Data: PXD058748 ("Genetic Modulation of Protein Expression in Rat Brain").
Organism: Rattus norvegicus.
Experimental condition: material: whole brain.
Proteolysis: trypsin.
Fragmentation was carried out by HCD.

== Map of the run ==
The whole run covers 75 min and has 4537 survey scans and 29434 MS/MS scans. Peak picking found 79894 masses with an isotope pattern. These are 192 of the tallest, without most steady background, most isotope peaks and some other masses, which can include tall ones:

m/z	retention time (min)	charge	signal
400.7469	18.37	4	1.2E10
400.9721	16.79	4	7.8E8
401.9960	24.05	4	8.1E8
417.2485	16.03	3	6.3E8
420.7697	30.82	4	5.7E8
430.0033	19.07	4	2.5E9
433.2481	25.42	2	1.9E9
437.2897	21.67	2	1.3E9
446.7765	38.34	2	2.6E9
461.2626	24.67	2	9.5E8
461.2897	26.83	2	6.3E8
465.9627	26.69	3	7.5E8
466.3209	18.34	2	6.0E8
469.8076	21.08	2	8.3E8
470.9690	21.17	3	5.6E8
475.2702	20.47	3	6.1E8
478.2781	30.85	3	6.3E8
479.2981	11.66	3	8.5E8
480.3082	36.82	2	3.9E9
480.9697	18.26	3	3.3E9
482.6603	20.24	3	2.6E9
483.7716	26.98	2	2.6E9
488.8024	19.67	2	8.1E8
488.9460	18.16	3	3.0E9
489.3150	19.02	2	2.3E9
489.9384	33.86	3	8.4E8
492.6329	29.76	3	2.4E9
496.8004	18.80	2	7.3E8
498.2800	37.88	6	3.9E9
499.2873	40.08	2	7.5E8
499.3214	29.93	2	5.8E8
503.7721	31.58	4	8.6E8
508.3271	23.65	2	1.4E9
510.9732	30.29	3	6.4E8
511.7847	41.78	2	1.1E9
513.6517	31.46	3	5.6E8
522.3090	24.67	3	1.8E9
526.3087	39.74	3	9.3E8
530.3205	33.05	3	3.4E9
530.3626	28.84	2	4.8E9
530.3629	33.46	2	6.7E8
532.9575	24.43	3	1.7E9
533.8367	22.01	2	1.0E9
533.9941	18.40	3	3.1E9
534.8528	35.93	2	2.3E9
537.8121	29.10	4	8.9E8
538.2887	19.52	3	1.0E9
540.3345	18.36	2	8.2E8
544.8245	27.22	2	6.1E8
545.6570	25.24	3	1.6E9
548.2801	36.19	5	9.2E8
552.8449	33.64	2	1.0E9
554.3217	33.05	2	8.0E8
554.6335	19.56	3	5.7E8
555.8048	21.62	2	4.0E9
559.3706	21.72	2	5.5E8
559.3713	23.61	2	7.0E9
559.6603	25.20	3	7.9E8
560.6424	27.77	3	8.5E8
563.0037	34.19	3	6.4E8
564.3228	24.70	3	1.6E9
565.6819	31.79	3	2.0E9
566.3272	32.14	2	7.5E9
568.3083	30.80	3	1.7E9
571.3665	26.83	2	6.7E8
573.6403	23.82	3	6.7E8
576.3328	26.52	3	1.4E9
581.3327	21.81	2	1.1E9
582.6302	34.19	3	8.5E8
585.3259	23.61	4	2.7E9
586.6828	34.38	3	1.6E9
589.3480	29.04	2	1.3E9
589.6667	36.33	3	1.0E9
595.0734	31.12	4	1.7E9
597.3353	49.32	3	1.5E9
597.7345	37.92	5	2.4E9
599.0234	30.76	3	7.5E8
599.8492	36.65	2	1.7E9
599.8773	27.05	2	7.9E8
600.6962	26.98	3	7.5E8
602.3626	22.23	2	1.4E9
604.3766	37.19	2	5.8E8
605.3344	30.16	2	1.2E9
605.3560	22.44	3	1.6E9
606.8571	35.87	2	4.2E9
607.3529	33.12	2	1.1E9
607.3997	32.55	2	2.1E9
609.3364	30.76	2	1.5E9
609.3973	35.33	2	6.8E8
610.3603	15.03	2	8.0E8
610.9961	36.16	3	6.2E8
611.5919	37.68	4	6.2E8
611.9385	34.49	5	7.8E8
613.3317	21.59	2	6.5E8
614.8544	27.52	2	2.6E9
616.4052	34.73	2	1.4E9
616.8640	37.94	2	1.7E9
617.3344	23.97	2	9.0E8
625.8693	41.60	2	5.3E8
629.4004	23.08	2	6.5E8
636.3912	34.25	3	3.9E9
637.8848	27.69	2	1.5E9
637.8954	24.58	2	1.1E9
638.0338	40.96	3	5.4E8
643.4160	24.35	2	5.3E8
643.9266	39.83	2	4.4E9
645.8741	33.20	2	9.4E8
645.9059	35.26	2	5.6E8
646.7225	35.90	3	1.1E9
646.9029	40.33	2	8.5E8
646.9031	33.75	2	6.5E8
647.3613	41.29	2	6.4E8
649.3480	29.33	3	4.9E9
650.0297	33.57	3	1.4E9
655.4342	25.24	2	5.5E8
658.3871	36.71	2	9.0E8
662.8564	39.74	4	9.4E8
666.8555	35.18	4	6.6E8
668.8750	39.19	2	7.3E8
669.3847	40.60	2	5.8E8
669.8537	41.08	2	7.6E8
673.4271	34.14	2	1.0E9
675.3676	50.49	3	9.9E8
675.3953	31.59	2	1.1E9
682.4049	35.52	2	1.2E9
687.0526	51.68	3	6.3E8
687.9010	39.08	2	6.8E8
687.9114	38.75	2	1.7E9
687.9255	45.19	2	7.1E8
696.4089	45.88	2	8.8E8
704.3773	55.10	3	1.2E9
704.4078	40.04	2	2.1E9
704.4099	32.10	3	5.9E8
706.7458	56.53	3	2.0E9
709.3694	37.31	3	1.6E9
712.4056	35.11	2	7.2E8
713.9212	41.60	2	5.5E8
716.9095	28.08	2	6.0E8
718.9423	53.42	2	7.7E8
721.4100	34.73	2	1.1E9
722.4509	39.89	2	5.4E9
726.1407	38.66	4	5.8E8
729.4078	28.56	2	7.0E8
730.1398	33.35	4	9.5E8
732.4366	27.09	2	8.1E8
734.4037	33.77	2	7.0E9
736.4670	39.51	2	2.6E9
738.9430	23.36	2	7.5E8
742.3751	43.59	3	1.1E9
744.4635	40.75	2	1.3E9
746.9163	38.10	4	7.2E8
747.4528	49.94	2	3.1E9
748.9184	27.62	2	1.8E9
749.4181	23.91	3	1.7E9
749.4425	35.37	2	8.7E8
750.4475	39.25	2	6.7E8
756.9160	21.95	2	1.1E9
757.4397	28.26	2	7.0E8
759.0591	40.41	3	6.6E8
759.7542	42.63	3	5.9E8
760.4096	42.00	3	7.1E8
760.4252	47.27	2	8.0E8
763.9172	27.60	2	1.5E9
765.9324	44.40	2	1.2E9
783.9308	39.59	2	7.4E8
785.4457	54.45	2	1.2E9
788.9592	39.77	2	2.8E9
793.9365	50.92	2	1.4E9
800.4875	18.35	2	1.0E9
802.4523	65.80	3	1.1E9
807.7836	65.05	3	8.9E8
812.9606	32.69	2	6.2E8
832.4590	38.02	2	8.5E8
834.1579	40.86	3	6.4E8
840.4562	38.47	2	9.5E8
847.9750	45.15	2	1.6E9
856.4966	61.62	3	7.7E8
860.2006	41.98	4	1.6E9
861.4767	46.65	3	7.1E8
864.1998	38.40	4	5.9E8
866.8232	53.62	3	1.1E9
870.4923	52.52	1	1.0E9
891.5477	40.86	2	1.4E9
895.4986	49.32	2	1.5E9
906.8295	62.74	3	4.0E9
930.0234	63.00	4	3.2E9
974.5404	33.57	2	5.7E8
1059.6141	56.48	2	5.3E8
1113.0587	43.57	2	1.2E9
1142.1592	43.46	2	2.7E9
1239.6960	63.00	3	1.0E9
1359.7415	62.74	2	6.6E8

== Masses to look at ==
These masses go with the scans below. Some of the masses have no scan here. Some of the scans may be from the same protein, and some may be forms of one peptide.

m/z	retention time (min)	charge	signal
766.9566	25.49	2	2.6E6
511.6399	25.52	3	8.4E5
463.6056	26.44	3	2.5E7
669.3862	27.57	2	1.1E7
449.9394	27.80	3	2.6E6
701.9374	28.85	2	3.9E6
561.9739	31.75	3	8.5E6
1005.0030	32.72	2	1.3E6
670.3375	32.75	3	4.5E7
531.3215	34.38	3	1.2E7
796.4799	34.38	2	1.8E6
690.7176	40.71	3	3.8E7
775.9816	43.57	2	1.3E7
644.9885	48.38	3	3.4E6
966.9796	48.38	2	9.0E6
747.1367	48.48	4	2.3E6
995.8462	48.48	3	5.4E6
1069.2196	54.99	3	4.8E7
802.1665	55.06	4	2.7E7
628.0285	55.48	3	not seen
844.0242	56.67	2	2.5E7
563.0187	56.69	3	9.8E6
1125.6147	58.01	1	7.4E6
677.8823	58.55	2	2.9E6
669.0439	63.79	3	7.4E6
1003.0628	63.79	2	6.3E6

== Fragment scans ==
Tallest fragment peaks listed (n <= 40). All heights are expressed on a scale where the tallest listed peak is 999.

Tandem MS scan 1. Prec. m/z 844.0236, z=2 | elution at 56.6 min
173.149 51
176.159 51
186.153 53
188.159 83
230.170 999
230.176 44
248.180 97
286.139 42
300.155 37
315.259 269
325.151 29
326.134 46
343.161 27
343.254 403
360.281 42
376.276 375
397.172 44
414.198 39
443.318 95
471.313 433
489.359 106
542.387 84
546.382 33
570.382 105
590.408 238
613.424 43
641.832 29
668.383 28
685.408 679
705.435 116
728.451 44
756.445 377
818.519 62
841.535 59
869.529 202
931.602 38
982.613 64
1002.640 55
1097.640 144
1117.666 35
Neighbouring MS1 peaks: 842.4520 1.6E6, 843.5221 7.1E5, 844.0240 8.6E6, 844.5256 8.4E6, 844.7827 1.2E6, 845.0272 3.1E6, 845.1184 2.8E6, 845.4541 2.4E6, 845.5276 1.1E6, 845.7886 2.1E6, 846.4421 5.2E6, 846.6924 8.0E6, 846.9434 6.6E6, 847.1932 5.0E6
Match: (tmt)-LQVDALIDTIK(tmt) - 0.99
From: Unconventional myosin-XVIIIa (Myo18a, D3ZFD0)
Ions assigned:
173.149 51 ?
176.159 51 ?
186.153 53 ?
188.159 83 ?
230.170 999 cleaved tag
230.176 44 ?
248.180 97 ?
286.139 42 internal VDA
300.155 37 internal DAL
315.259 269 a1
325.151 29 ?
326.134 46 ?
343.161 27 internal QVD
343.254 403 b1
360.281 42 ?
376.276 375 y1
397.172 44 ?
414.198 39 internal QVDA
443.318 95 a2
471.313 433 b2
489.359 106 y2
542.387 84 a3
546.382 33 ?
570.382 105 b3
590.408 238 y3
613.424 43 ?
641.832 29 ?
668.383 28 b4-NH3
685.408 679 b4
705.435 116 y4
728.451 44 a5
756.445 377 b5
818.519 62 y5
841.535 59 a6
869.529 202 b6
931.602 38 y6
982.613 64 b7
1002.640 55 y7
1097.640 144 b8
1117.666 35 y8

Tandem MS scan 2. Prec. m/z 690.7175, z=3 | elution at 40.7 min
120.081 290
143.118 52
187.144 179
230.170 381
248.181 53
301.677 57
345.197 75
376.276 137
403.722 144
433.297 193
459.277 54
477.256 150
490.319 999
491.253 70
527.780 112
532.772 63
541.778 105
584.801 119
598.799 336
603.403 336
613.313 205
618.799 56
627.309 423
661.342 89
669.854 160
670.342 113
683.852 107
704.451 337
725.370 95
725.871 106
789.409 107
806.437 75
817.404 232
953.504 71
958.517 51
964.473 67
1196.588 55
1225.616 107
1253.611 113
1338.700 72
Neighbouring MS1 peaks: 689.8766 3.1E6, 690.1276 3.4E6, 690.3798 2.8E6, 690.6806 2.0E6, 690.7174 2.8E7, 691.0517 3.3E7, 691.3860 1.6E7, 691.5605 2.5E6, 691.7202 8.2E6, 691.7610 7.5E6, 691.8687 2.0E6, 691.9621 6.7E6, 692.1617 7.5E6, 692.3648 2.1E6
Match: (tmt)-DREGFFTNGLTLGGK(tmt) - 0.99
From: Profilin-2 (Pfn2, Q9EPC6)
Ions assigned:
120.081 290 immonium F
143.118 52 ?
187.144 179 ?
230.170 381 cleaved tag
248.181 53 ?
301.677 57 ?
345.197 75 b1
376.276 137 y1
403.722 144 ?
433.297 193 y2
459.277 54 ?
477.256 150 ?
490.319 999 y3
491.253 70 b6^2+
527.780 112 ?
532.772 63 b7-H2O^2+
541.778 105 b7^2+
584.801 119 ?
598.799 336 b8^2+
603.403 336 y4
613.313 205 b3-NH3
618.799 56 b9-NH3^2+
627.309 423 b9^2+
661.342 89 ?
669.854 160 ?
670.342 113 b4-NH3
683.852 107 b10^2+
704.451 337 y5
725.370 95 b11-H2O^2+
725.871 106 b11-H2O^2+ M+1
789.409 107 ?
806.437 75 ?
817.404 232 b5-NH3
953.504 71 ?
958.517 51 ?
964.473 67 b6-NH3
1196.588 55 b8
1225.616 107 a9
1253.611 113 b9
1338.700 72 ?

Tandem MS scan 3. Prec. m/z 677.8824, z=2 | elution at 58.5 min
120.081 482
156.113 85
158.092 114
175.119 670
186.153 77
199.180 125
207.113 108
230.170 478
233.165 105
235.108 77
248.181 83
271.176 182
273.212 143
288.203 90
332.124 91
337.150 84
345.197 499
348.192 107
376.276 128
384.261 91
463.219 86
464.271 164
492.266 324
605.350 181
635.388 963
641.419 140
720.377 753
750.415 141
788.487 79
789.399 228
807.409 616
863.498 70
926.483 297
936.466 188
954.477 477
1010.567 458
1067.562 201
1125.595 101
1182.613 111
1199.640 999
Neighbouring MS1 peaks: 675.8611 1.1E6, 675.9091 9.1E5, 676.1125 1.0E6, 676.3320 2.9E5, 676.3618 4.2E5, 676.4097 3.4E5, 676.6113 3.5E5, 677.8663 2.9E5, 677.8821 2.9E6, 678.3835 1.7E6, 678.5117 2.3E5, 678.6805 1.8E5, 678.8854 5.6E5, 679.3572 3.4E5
Match: (tmt)-DFIDSFLIR - 0.99
From: Cytochrome P450 2A3 (Cyp2a3, P20812)
Ions assigned:
120.081 482 immonium F
156.113 85 ?
158.092 114 y1-NH3
175.119 670 y1
186.153 77 ?
199.180 125 ?
207.113 108 internal SF-CO
230.170 478 cleaved tag
233.165 105 ?
235.108 77 internal SF
248.181 83 ?
271.176 182 y2-NH3
273.212 143 ?
288.203 90 y2
332.124 91 ?
337.150 84 ?
345.197 499 b1
348.192 107 internal SFL
376.276 128 ?
384.261 91 y3-NH3
463.219 86 internal FIDS
464.271 164 a2
492.266 324 b2
605.350 181 b3
635.388 963 y5
641.419 140 ?
720.377 753 b4
750.415 141 y6
788.487 79 ?
789.399 228 b5-H2O
807.409 616 b5
863.498 70 y7
926.483 297 a6
936.466 188 b6-H2O
954.477 477 b6
1010.567 458 y8
1067.562 201 b7
1125.595 101 ?
1182.613 111 ?
1199.640 999 ?

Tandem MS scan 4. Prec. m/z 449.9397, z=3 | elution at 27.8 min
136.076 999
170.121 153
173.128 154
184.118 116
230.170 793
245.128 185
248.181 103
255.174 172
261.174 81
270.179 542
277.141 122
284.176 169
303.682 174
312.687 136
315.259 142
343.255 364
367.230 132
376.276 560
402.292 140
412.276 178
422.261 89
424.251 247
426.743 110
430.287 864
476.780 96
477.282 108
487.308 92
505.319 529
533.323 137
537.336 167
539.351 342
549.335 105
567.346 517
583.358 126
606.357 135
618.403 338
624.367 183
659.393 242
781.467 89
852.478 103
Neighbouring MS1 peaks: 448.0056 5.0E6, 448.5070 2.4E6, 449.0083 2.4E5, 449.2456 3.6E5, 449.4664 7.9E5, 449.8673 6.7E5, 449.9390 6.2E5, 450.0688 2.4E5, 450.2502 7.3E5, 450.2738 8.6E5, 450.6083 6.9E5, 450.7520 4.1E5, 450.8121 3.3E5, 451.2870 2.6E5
Match: (tmt)-LSHYLEK(tmt) - 0.90
From: A-kinase anchoring protein 9 (Akap9, A0A0G2K548)
Ions assigned:
136.076 999 immonium Y
170.121 153 ?
173.128 154 ?
184.118 116 ?
230.170 793 cleaved tag
245.128 185 ?
248.181 103 ?
255.174 172 ?
261.174 81 ?
270.179 542 ?
277.141 122 ?
284.176 169 b3^2+
303.682 174 ?
312.687 136 ?
315.259 142 a1
343.255 364 b1
367.230 132 ?
376.276 560 y1
402.292 140 a2
412.276 178 b2-H2O
422.261 89 ?
424.251 247 ?
426.743 110 ?
430.287 864 b2
476.780 96 ?
477.282 108 ?
487.308 92 y2-H2O
505.319 529 y2
533.323 137 ?
537.336 167 ?
539.351 342 a3
549.335 105 b3-H2O
567.346 517 b3
583.358 126 ?
606.357 135 ?
618.403 338 y3
624.367 183 ?
659.393 242 ?
781.467 89 y4
852.478 103 ?

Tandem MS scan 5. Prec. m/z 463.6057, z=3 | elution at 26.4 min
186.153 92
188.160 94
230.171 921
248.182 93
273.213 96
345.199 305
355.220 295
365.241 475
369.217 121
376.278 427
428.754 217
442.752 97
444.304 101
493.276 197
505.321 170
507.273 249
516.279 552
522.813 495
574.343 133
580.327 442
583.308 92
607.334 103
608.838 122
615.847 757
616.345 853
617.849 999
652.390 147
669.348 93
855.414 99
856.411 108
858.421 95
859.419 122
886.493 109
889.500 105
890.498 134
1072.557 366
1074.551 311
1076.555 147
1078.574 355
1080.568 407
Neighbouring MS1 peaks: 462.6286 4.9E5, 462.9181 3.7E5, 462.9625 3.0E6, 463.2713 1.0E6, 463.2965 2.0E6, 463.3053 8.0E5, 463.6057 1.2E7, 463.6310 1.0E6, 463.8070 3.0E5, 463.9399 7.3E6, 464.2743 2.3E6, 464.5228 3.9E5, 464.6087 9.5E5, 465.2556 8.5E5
Match: (tmt)-DVHRFEK(tmt) - 0.65
From: Ras-related GTP-binding protein A (Rraga, Q63486), if the peptide is right
Ions assigned:
186.153 92 ?
188.160 94 ?
230.171 921 cleaved tag
248.182 93 ?
273.213 96 ?
345.199 305 b1
355.220 295 ?
365.241 475 ?
369.217 121 b4^2+
376.278 427 y1
428.754 217 ?
442.752 97 b5^2+
444.304 101 ?
493.276 197 ?
505.321 170 y2
507.273 249 b6^2+
516.279 552 ?
522.813 495 y6^2+
574.343 133 ?
580.327 442 ?
583.308 92 ?
607.334 103 ?
608.838 122 ?
615.847 757 ?
616.345 853 ?
617.849 999 ?
652.390 147 y3
669.348 93 ?
855.414 99 ?
856.411 108 ?
858.421 95 ?
859.419 122 ?
886.493 109 ?
889.500 105 ?
890.498 134 ?
1072.557 366 ?
1074.551 311 ?
1076.555 147 ?
1078.574 355 ?
1080.568 407 ?

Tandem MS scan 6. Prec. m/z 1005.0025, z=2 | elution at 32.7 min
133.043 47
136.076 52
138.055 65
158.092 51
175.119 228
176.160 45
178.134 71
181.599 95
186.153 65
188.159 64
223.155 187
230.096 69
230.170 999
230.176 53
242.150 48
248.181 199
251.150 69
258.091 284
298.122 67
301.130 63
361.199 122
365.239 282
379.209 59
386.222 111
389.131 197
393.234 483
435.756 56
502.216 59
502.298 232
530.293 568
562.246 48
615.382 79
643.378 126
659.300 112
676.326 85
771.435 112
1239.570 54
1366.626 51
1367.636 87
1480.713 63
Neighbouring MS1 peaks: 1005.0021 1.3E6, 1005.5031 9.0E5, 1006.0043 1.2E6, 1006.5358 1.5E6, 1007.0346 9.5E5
Match: (tmt)-YHIQVC(cam)TTTPC(cam)MLR - 0.90
From: NADH dehydrogenase [ubiquinone] flavoprotein 2, mitochondrial (Ndufv2, P19234)
Ions assigned:
133.043 47 immonium C(cam)
136.076 52 immonium Y
138.055 65 ?
158.092 51 y1-NH3
175.119 228 y1
176.160 45 ?
178.134 71 ?
181.599 95 ?
186.153 65 ?
188.159 64 ?
223.155 187 internal HI-CO
230.096 69 internal PC(cam)-CO
230.170 999 cleaved tag
230.176 53 ?
242.150 48 internal IQ
248.181 199 ?
251.150 69 internal HI
258.091 284 internal PC(cam)
298.122 67 ?
301.130 63 ?
361.199 122 ?
365.239 282 a1
379.209 59 internal HIQ
386.222 111 ?
389.131 197 internal PC(cam)M
393.234 483 b1
435.756 56 ?
502.216 59 internal PC(cam)ML
502.298 232 a2
530.293 568 b2
562.246 48 y4-NH3
615.382 79 a3
643.378 126 b3
659.300 112 y5-NH3
676.326 85 y5
771.435 112 b4
1239.570 54 ?
1366.626 51 y11
1367.636 87 ?
1480.713 63 ?

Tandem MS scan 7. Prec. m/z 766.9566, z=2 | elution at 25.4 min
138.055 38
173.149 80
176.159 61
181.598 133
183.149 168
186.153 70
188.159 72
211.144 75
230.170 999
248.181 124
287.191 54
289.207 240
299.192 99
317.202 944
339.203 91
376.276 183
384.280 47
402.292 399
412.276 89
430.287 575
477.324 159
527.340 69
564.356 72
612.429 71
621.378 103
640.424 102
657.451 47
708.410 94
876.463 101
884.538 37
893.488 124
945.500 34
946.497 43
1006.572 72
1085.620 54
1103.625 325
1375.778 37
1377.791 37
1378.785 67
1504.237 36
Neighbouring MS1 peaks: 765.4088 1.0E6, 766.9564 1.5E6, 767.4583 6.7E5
Match: (tmt)-SLPLQGSGSTK(tmt) - 0.99
From: A-kinase anchoring protein 9 (Akap9, A0A0G2K548)
Ions assigned:
138.055 38 ?
173.149 80 ?
176.159 61 ?
181.598 133 ?
183.149 168 internal LP-CO
186.153 70 ?
188.159 72 ?
211.144 75 internal LP
230.170 999 cleaved tag
248.181 124 ?
287.191 54 ?
289.207 240 a1
299.192 99 ?
317.202 944 b1
339.203 91 internal PLQ
376.276 183 y1
384.280 47 ?
402.292 399 a2
412.276 89 b2-H2O
430.287 575 b2
477.324 159 y2
527.340 69 b3
564.356 72 y3
612.429 71 a4
621.378 103 y4
640.424 102 b4
657.451 47 ?
708.410 94 y5
876.463 101 y7-NH3
884.538 37 ?
893.488 124 y7
945.500 34 ?
946.497 43 ?
1006.572 72 y8
1085.620 54 y9-H2O
1103.625 325 y9
1375.778 37 ?
1377.791 37 ?
1378.785 67 ?
1504.237 36 ?

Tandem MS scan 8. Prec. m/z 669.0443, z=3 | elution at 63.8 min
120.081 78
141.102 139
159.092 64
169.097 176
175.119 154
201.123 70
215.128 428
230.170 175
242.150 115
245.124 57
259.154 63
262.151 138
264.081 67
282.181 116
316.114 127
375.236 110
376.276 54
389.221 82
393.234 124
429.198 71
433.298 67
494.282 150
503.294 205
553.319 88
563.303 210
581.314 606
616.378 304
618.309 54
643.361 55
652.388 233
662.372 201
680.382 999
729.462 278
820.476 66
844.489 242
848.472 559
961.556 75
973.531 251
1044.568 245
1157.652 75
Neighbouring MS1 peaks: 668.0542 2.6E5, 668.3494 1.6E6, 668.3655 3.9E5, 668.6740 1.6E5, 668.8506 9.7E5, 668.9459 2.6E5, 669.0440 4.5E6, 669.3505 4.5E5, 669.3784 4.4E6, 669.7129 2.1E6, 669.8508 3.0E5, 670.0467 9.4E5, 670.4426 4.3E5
Match: (tmt)-YTSVPALAEDILQLSR - 0.99
From: Mitoguardin 2 (Miga2, A6JTY1)
Ions assigned:
120.081 78 ?
141.102 139 internal PA-CO
159.092 64 ?
169.097 176 internal PA
175.119 154 y1
201.123 70 internal LS
215.128 428 ?
230.170 175 cleaved tag
242.150 115 internal LQ
245.124 57 y2-NH3
259.154 63 ?
262.151 138 y2
264.081 67 ?
282.181 116 internal PAL
316.114 127 internal AED
375.236 110 y3
376.276 54 ?
389.221 82 ?
393.234 124 b1
429.198 71 internal LAED
433.298 67 ?
494.282 150 b2
503.294 205 y4
553.319 88 a3
563.303 210 b3-H2O
581.314 606 b3
616.378 304 y5
618.309 54 ?
643.361 55 ?
652.388 233 a4
662.372 201 b4-H2O
680.382 999 b4
729.462 278 y6
820.476 66 a6
844.489 242 y7
848.472 559 b6
961.556 75 b7
973.531 251 y8
1044.568 245 y9
1157.652 75 y10

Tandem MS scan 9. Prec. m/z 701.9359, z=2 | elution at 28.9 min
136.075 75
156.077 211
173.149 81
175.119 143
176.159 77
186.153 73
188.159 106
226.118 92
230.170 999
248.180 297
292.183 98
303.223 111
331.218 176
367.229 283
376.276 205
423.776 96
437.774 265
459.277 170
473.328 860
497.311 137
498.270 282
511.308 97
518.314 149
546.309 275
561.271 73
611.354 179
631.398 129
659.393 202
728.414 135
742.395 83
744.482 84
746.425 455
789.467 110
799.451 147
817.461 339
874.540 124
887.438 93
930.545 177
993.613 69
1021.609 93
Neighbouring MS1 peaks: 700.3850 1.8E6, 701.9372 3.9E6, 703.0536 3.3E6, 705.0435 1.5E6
Match: (tmt)-TQSLSALPK(tmt) - 0.99
From: Protein capicua homolog (Cic, A0A8I6APH0)
Ions assigned:
136.075 75 ?
156.077 211 ?
173.149 81 ?
175.119 143 ?
176.159 77 ?
186.153 73 ?
188.159 106 ?
226.118 92 ?
230.170 999 cleaved tag
248.180 297 ?
292.183 98 ?
303.223 111 a1
331.218 176 b1
367.229 283 ?
376.276 205 y1
423.776 96 ?
437.774 265 ?
459.277 170 b2
473.328 860 y2
497.311 137 ?
498.270 282 ?
511.308 97 ?
518.314 149 a3
546.309 275 b3
561.271 73 ?
611.354 179 ?
631.398 129 a4
659.393 202 b4
728.414 135 b5-H2O
742.395 83 ?
744.482 84 y5
746.425 455 b5
789.467 110 a6
799.451 147 b6-H2O
817.461 339 b6
874.540 124 ?
887.438 93 ?
930.545 177 b7
993.613 69 ?
1021.609 93 ?

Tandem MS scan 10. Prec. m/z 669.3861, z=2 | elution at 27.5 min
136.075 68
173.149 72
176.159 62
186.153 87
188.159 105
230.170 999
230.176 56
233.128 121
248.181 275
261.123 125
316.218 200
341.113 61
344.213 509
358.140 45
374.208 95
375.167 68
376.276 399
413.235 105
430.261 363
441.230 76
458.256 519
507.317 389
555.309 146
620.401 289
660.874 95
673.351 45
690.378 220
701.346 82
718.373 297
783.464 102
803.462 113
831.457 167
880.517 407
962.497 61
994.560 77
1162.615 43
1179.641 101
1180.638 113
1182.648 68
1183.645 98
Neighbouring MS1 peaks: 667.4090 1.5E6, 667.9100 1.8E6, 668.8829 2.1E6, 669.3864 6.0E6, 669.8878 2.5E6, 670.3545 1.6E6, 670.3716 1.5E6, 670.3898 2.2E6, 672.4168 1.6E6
Match: (tmt)-NNPYLMK(tmt) - 0.99
From: Protein VAC14 homolog (Vac14, Q80W92)
Ions assigned:
136.075 68 immonium Y
173.149 72 ?
176.159 62 ?
186.153 87 ?
188.159 105 ?
230.170 999 cleaved tag
230.176 56 ?
233.128 121 internal PY-CO
248.181 275 ?
261.123 125 internal PY
316.218 200 a1
341.113 61 ?
344.213 509 b1
358.140 45 ?
374.208 95 internal PYL
375.167 68 internal NPY
376.276 399 y1
413.235 105 ?
430.261 363 a2
441.230 76 b2-NH3
458.256 519 b2
507.317 389 y2
555.309 146 b3
620.401 289 y3
660.874 95 precursor-NH3^2+
673.351 45 ?
690.378 220 a4
701.346 82 b4-NH3
718.373 297 b4
783.464 102 y4
803.462 113 a5
831.457 167 b5
880.517 407 y5
962.497 61 b6
994.560 77 y6
1162.615 43 ?
1179.641 101 ?
1180.638 113 ?
1182.648 68 ?
1183.645 98 ?

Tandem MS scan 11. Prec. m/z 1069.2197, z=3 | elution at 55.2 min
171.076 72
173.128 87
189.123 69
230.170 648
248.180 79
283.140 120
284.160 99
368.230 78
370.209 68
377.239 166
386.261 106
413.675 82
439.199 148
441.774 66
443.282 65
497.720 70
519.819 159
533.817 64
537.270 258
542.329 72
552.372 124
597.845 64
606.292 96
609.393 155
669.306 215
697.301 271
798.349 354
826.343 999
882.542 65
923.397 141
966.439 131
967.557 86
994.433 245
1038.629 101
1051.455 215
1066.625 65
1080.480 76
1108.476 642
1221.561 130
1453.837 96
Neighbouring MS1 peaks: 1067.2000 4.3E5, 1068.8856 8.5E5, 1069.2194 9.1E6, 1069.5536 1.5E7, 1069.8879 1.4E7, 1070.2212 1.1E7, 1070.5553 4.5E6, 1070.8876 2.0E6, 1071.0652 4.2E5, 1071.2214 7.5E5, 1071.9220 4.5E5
Match: (tmt)-FC(cam)C(cam)EPAGGLTSLTEPPK(tmt)GPGFGVQAGL - 0.90
From: NADH dehydrogenase [ubiquinone] flavoprotein 2, mitochondrial (Ndufv2, P19234)
Ions assigned:
171.076 72 ?
173.128 87 ?
189.123 69 y2
230.170 648 cleaved tag
248.180 79 ?
283.140 120 internal PAGG
284.160 99 ?
368.230 78 ?
370.209 68 y4-H2O
377.239 166 b1
386.261 106 ?
413.675 82 ?
439.199 148 ?
441.774 66 ?
443.282 65 ?
497.720 70 ?
519.819 159 ?
533.817 64 ?
537.270 258 b2
542.329 72 ?
552.372 124 internal PPK(tmt)
597.845 64 ?
606.292 96 ?
609.393 155 internal PPK(tmt)G
669.306 215 a3
697.301 271 b3
798.349 354 a4
826.343 999 b4
882.542 65 ?
923.397 141 b5
966.439 131 a6
967.557 86 ?
994.433 245 b6
1038.629 101 ?
1051.455 215 b7
1066.625 65 ?
1080.480 76 a8
1108.476 642 b8
1221.561 130 b9
1453.837 96 y13

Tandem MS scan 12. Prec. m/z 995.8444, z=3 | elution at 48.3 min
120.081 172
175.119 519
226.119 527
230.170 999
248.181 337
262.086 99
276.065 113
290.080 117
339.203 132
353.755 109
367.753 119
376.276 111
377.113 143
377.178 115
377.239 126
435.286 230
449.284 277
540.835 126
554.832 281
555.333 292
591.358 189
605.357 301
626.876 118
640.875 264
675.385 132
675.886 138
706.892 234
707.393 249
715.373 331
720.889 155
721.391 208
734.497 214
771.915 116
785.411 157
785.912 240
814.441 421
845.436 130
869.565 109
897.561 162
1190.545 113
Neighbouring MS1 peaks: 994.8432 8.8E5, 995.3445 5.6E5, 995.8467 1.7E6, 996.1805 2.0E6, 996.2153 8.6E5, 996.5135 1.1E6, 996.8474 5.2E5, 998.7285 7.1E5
Match: (tmt)-FK(tmt)YPNTAC(cam)ELLTC(cam)DVPQISDR - 0.99
From: Protein phosphatase 6, regulatory subunit 2 (Ppp6r2, A0A0G2JV49)
Ions assigned:
120.081 172 immonium F
175.119 519 y1
226.119 527 internal PQ
230.170 999 cleaved tag
248.181 337 ?
262.086 99 internal TC(cam)
276.065 113 internal C(cam)D
290.080 117 internal C(cam)E
339.203 132 internal PQI
353.755 109 ?
367.753 119 b2^2+
376.276 111 ?
377.113 143 internal TC(cam)D
377.178 115 y3
377.239 126 b1
435.286 230 ?
449.284 277 b3^2+
540.835 126 ?
554.832 281 b5^2+
555.333 292 b5^2+ M+1
591.358 189 ?
605.357 301 b6^2+
626.876 118 ?
640.875 264 b7^2+
675.385 132 ?
675.886 138 ?
706.892 234 ?
707.393 249 ?
715.373 331 y6
720.889 155 b8^2+
721.391 208 b8^2+ M+1
734.497 214 b2
771.915 116 ?
785.411 157 b9^2+
785.912 240 b9^2+ M+1
814.441 421 y7
845.436 130 ?
869.565 109 a3
897.561 162 b3
1190.545 113 y10

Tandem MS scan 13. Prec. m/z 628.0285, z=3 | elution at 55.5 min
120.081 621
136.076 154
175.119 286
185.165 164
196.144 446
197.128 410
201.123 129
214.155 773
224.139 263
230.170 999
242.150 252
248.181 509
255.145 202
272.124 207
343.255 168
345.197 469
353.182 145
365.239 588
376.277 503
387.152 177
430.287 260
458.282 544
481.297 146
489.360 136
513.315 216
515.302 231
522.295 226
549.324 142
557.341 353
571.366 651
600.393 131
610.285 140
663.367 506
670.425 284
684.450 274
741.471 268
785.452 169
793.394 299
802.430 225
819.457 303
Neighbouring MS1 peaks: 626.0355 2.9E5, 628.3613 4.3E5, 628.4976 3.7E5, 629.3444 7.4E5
Match: (tmt)-DLLLGPC(cam)VDLPLTAR - 0.99
From: Rho guanine nucleotide exchange factor 2 (Arhgef2, Q5FVC2)
Ions assigned:
120.081 621 ?
136.076 154 ?
175.119 286 y1
185.165 164 ?
196.144 446 ?
197.128 410 ?
201.123 129 ?
214.155 773 ?
224.139 263 ?
230.170 999 cleaved tag
242.150 252 ?
248.181 509 ?
255.145 202 ?
272.124 207 ?
343.255 168 ?
345.197 469 b1
353.182 145 ?
365.239 588 ?
376.277 503 ?
387.152 177 ?
430.287 260 a2
458.282 544 b2
481.297 146 ?
489.360 136 ?
513.315 216 ?
515.302 231 ?
522.295 226 ?
549.324 142 ?
557.341 353 y5
571.366 651 b3
600.393 131 ?
610.285 140 ?
663.367 506 ?
670.425 284 y6
684.450 274 b4
741.471 268 b5
785.452 169 y7
793.394 299 ?
802.430 225 ?
819.457 303 ?

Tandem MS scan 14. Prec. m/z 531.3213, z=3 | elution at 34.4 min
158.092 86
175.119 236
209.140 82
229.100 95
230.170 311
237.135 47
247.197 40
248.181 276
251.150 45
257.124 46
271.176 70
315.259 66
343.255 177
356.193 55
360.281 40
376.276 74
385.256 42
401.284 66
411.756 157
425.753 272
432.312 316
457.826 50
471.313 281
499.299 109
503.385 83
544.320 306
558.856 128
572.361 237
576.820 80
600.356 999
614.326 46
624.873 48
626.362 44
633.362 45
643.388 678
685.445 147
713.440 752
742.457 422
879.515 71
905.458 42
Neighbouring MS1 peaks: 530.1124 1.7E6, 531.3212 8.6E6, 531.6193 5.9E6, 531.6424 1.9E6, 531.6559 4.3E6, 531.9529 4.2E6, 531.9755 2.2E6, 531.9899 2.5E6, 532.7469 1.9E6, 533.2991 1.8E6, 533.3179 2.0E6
Match: (tmt)-LQELHVVGAQLR - 0.99
From: Leucine rich repeat and Ig domain containing 2 (Lingo2, M0R752)
Ions assigned:
158.092 86 y1-NH3
175.119 236 y1
209.140 82 internal HV-CO
229.100 95 ?
230.170 311 cleaved tag
237.135 47 internal HV
247.197 40 ?
248.181 276 ?
251.150 45 internal LH
257.124 46 internal GAQ
271.176 70 y2-NH3
315.259 66 a1
343.255 177 b1
356.193 55 internal VGAQ
360.281 40 ?
376.276 74 ?
385.256 42 ?
401.284 66 ?
411.756 157 ?
425.753 272 b5^2+
432.312 316 ?
457.826 50 ?
471.313 281 b2
499.299 109 ?
503.385 83 ?
544.320 306 y5
558.856 128 ?
572.361 237 a3
576.820 80 ?
600.356 999 b3
614.326 46 ?
624.873 48 ?
626.362 44 y6-NH3
633.362 45 ?
643.388 678 y6
685.445 147 a4
713.440 752 b4
742.457 422 y7
879.515 71 y8
905.458 42 ?

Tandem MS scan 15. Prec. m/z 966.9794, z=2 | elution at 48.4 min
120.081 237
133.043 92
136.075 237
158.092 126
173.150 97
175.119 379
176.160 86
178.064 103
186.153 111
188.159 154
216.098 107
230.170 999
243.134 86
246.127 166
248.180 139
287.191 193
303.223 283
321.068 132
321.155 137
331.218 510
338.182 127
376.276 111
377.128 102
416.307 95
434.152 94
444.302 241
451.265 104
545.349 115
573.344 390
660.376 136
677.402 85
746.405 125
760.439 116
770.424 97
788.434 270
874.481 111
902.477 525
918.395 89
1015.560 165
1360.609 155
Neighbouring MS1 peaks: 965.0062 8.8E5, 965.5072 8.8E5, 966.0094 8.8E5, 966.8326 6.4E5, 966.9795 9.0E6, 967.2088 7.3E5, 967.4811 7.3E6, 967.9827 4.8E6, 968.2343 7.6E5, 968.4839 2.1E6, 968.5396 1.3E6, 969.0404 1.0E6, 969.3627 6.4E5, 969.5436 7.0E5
Match: (tmt)-TLESQNLFC(cam)C(cam)LYR - 0.99
From: Protein VAC14 homolog (Vac14, Q80W92)
Ions assigned:
120.081 237 immonium F
133.043 92 immonium C(cam)
136.075 237 immonium Y
158.092 126 y1-NH3
173.150 97 ?
175.119 379 y1
176.160 86 ?
178.064 103 ?
186.153 111 ?
188.159 154 ?
216.098 107 internal SQ
230.170 999 cleaved tag
243.134 86 internal LE
246.127 166 ?
248.180 139 ?
287.191 193 ?
303.223 283 a1
321.068 132 internal C(cam)C(cam)
321.155 137 y2-NH3
331.218 510 b1
338.182 127 y2
376.276 111 ?
377.128 102 ?
416.307 95 a2
434.152 94 internal C(cam)C(cam)L
444.302 241 b2
451.265 104 y3
545.349 115 a3
573.344 390 b3
660.376 136 b4
677.402 85 ?
746.405 125 ?
760.439 116 a5
770.424 97 b5-H2O
788.434 270 b5
874.481 111 a6
902.477 525 b6
918.395 89 y6
1015.560 165 b7
1360.609 155 y10

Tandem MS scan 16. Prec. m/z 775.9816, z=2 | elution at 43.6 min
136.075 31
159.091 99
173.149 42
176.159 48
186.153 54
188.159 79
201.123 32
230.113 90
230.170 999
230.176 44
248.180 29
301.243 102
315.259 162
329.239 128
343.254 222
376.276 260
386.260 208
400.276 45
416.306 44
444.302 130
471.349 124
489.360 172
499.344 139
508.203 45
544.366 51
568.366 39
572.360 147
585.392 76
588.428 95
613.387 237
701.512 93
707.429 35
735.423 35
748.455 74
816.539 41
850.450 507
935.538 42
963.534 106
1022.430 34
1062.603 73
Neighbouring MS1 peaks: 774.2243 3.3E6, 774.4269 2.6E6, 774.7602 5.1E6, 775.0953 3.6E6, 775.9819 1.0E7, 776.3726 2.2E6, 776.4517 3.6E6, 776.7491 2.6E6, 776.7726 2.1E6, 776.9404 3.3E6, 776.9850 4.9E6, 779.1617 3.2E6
Match: (tmt)-LTQYDIVIK(tmt) - 0.99
From: Inter-alpha-trypsin inhibitor heavy chain H1 (Itih1, B2RYM3)
Ions assigned:
136.075 31 immonium Y
159.091 99 ?
173.149 42 ?
176.159 48 ?
186.153 54 ?
188.159 79 ?
201.123 32 ?
230.113 90 internal TQ
230.170 999 cleaved tag
230.176 44 ?
248.180 29 ?
301.243 102 ?
315.259 162 a1
329.239 128 ?
343.254 222 b1
376.276 260 y1
386.260 208 ?
400.276 45 ?
416.306 44 a2
444.302 130 b2
471.349 124 y2-H2O
489.360 172 y2
499.344 139 ?
508.203 45 internal TQYD
544.366 51 a3
568.366 39 ?
572.360 147 b3
585.392 76 ?
588.428 95 y3
613.387 237 ?
701.512 93 y4
707.429 35 a4
735.423 35 b4
748.455 74 ?
816.539 41 y5
850.450 507 b5
935.538 42 a6
963.534 106 b6
1022.430 34 ?
1062.603 73 b7

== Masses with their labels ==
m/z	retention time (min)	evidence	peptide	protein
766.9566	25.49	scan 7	(tmt)-SLPLQGSGSTK(tmt)	Akap9
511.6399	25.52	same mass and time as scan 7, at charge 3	(tmt)-SLPLQGSGSTK(tmt)	Akap9
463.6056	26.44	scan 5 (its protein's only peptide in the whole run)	(tmt)-DVHRFEK(tmt) (uncertain)	Rraga, if the peptide is right (rests on one peptide)
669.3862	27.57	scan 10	(tmt)-NNPYLMK(tmt)	Vac14
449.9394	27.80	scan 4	(tmt)-LSHYLEK(tmt)	Akap9
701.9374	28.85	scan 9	(tmt)-TQSLSALPK(tmt)	Cic
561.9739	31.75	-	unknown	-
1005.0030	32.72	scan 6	(tmt)-YHIQVC(cam)TTTPC(cam)MLR	Ndufv2
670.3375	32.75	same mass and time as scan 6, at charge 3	(tmt)-YHIQVC(cam)TTTPC(cam)MLR	Ndufv2
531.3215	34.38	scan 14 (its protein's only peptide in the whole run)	(tmt)-LQELHVVGAQLR	Lingo2 (rests on one peptide)
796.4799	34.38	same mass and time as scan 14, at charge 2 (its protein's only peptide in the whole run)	(tmt)-LQELHVVGAQLR	Lingo2 (rests on one peptide)
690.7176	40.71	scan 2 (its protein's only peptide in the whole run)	(tmt)-DREGFFTNGLTLGGK(tmt)	Pfn2 (rests on one peptide)
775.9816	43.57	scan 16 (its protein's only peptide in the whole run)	(tmt)-LTQYDIVIK(tmt)	Itih1 (rests on one peptide)
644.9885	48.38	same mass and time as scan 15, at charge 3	(tmt)-TLESQNLFC(cam)C(cam)LYR	Vac14
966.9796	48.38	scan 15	(tmt)-TLESQNLFC(cam)C(cam)LYR	Vac14
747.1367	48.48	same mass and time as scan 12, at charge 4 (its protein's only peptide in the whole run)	(tmt)-FK(tmt)YPNTAC(cam)ELLTC(cam)DVPQISDR	Ppp6r2 (rests on one peptide)
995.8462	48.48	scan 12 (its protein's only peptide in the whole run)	(tmt)-FK(tmt)YPNTAC(cam)ELLTC(cam)DVPQISDR	Ppp6r2 (rests on one peptide)
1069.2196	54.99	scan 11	(tmt)-FC(cam)C(cam)EPAGGLTSLTEPPK(tmt)GPGFGVQAGL	Ndufv2
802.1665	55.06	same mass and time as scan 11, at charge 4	(tmt)-FC(cam)C(cam)EPAGGLTSLTEPPK(tmt)GPGFGVQAGL	Ndufv2
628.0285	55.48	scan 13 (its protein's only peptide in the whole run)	(tmt)-DLLLGPC(cam)VDLPLTAR	Arhgef2 (rests on one peptide)
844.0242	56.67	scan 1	(tmt)-LQVDALIDTIK(tmt)	Myo18a
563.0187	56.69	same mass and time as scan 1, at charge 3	(tmt)-LQVDALIDTIK(tmt)	Myo18a
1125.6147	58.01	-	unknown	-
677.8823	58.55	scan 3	(tmt)-DFIDSFLIR	Cyp2a3
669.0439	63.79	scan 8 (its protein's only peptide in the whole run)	(tmt)-YTSVPALAEDILQLSR	Miga2 (rests on one peptide)
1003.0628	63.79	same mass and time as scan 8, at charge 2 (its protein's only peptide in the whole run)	(tmt)-YTSVPALAEDILQLSR	Miga2 (rests on one peptide)

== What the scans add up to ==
- Scans 4 and 7: 2 peptides of A-kinase anchoring protein 9 (Akap9, A0A0G2K548). These scans cover residues 2458-2468 and 2698-2704 of its 3847 residues.
- Scans 6 and 11: 2 peptides of NADH dehydrogenase [ubiquinone] flavoprotein 2, mitochondrial (Ndufv2, P19234). These scans cover residues 129-142 and 222-248 of its 248 residues.
- Scans 10 and 15: 2 peptides of Protein VAC14 homolog (Vac14, Q80W92). These scans cover residues 612-624 and 690-696 of its 783 residues.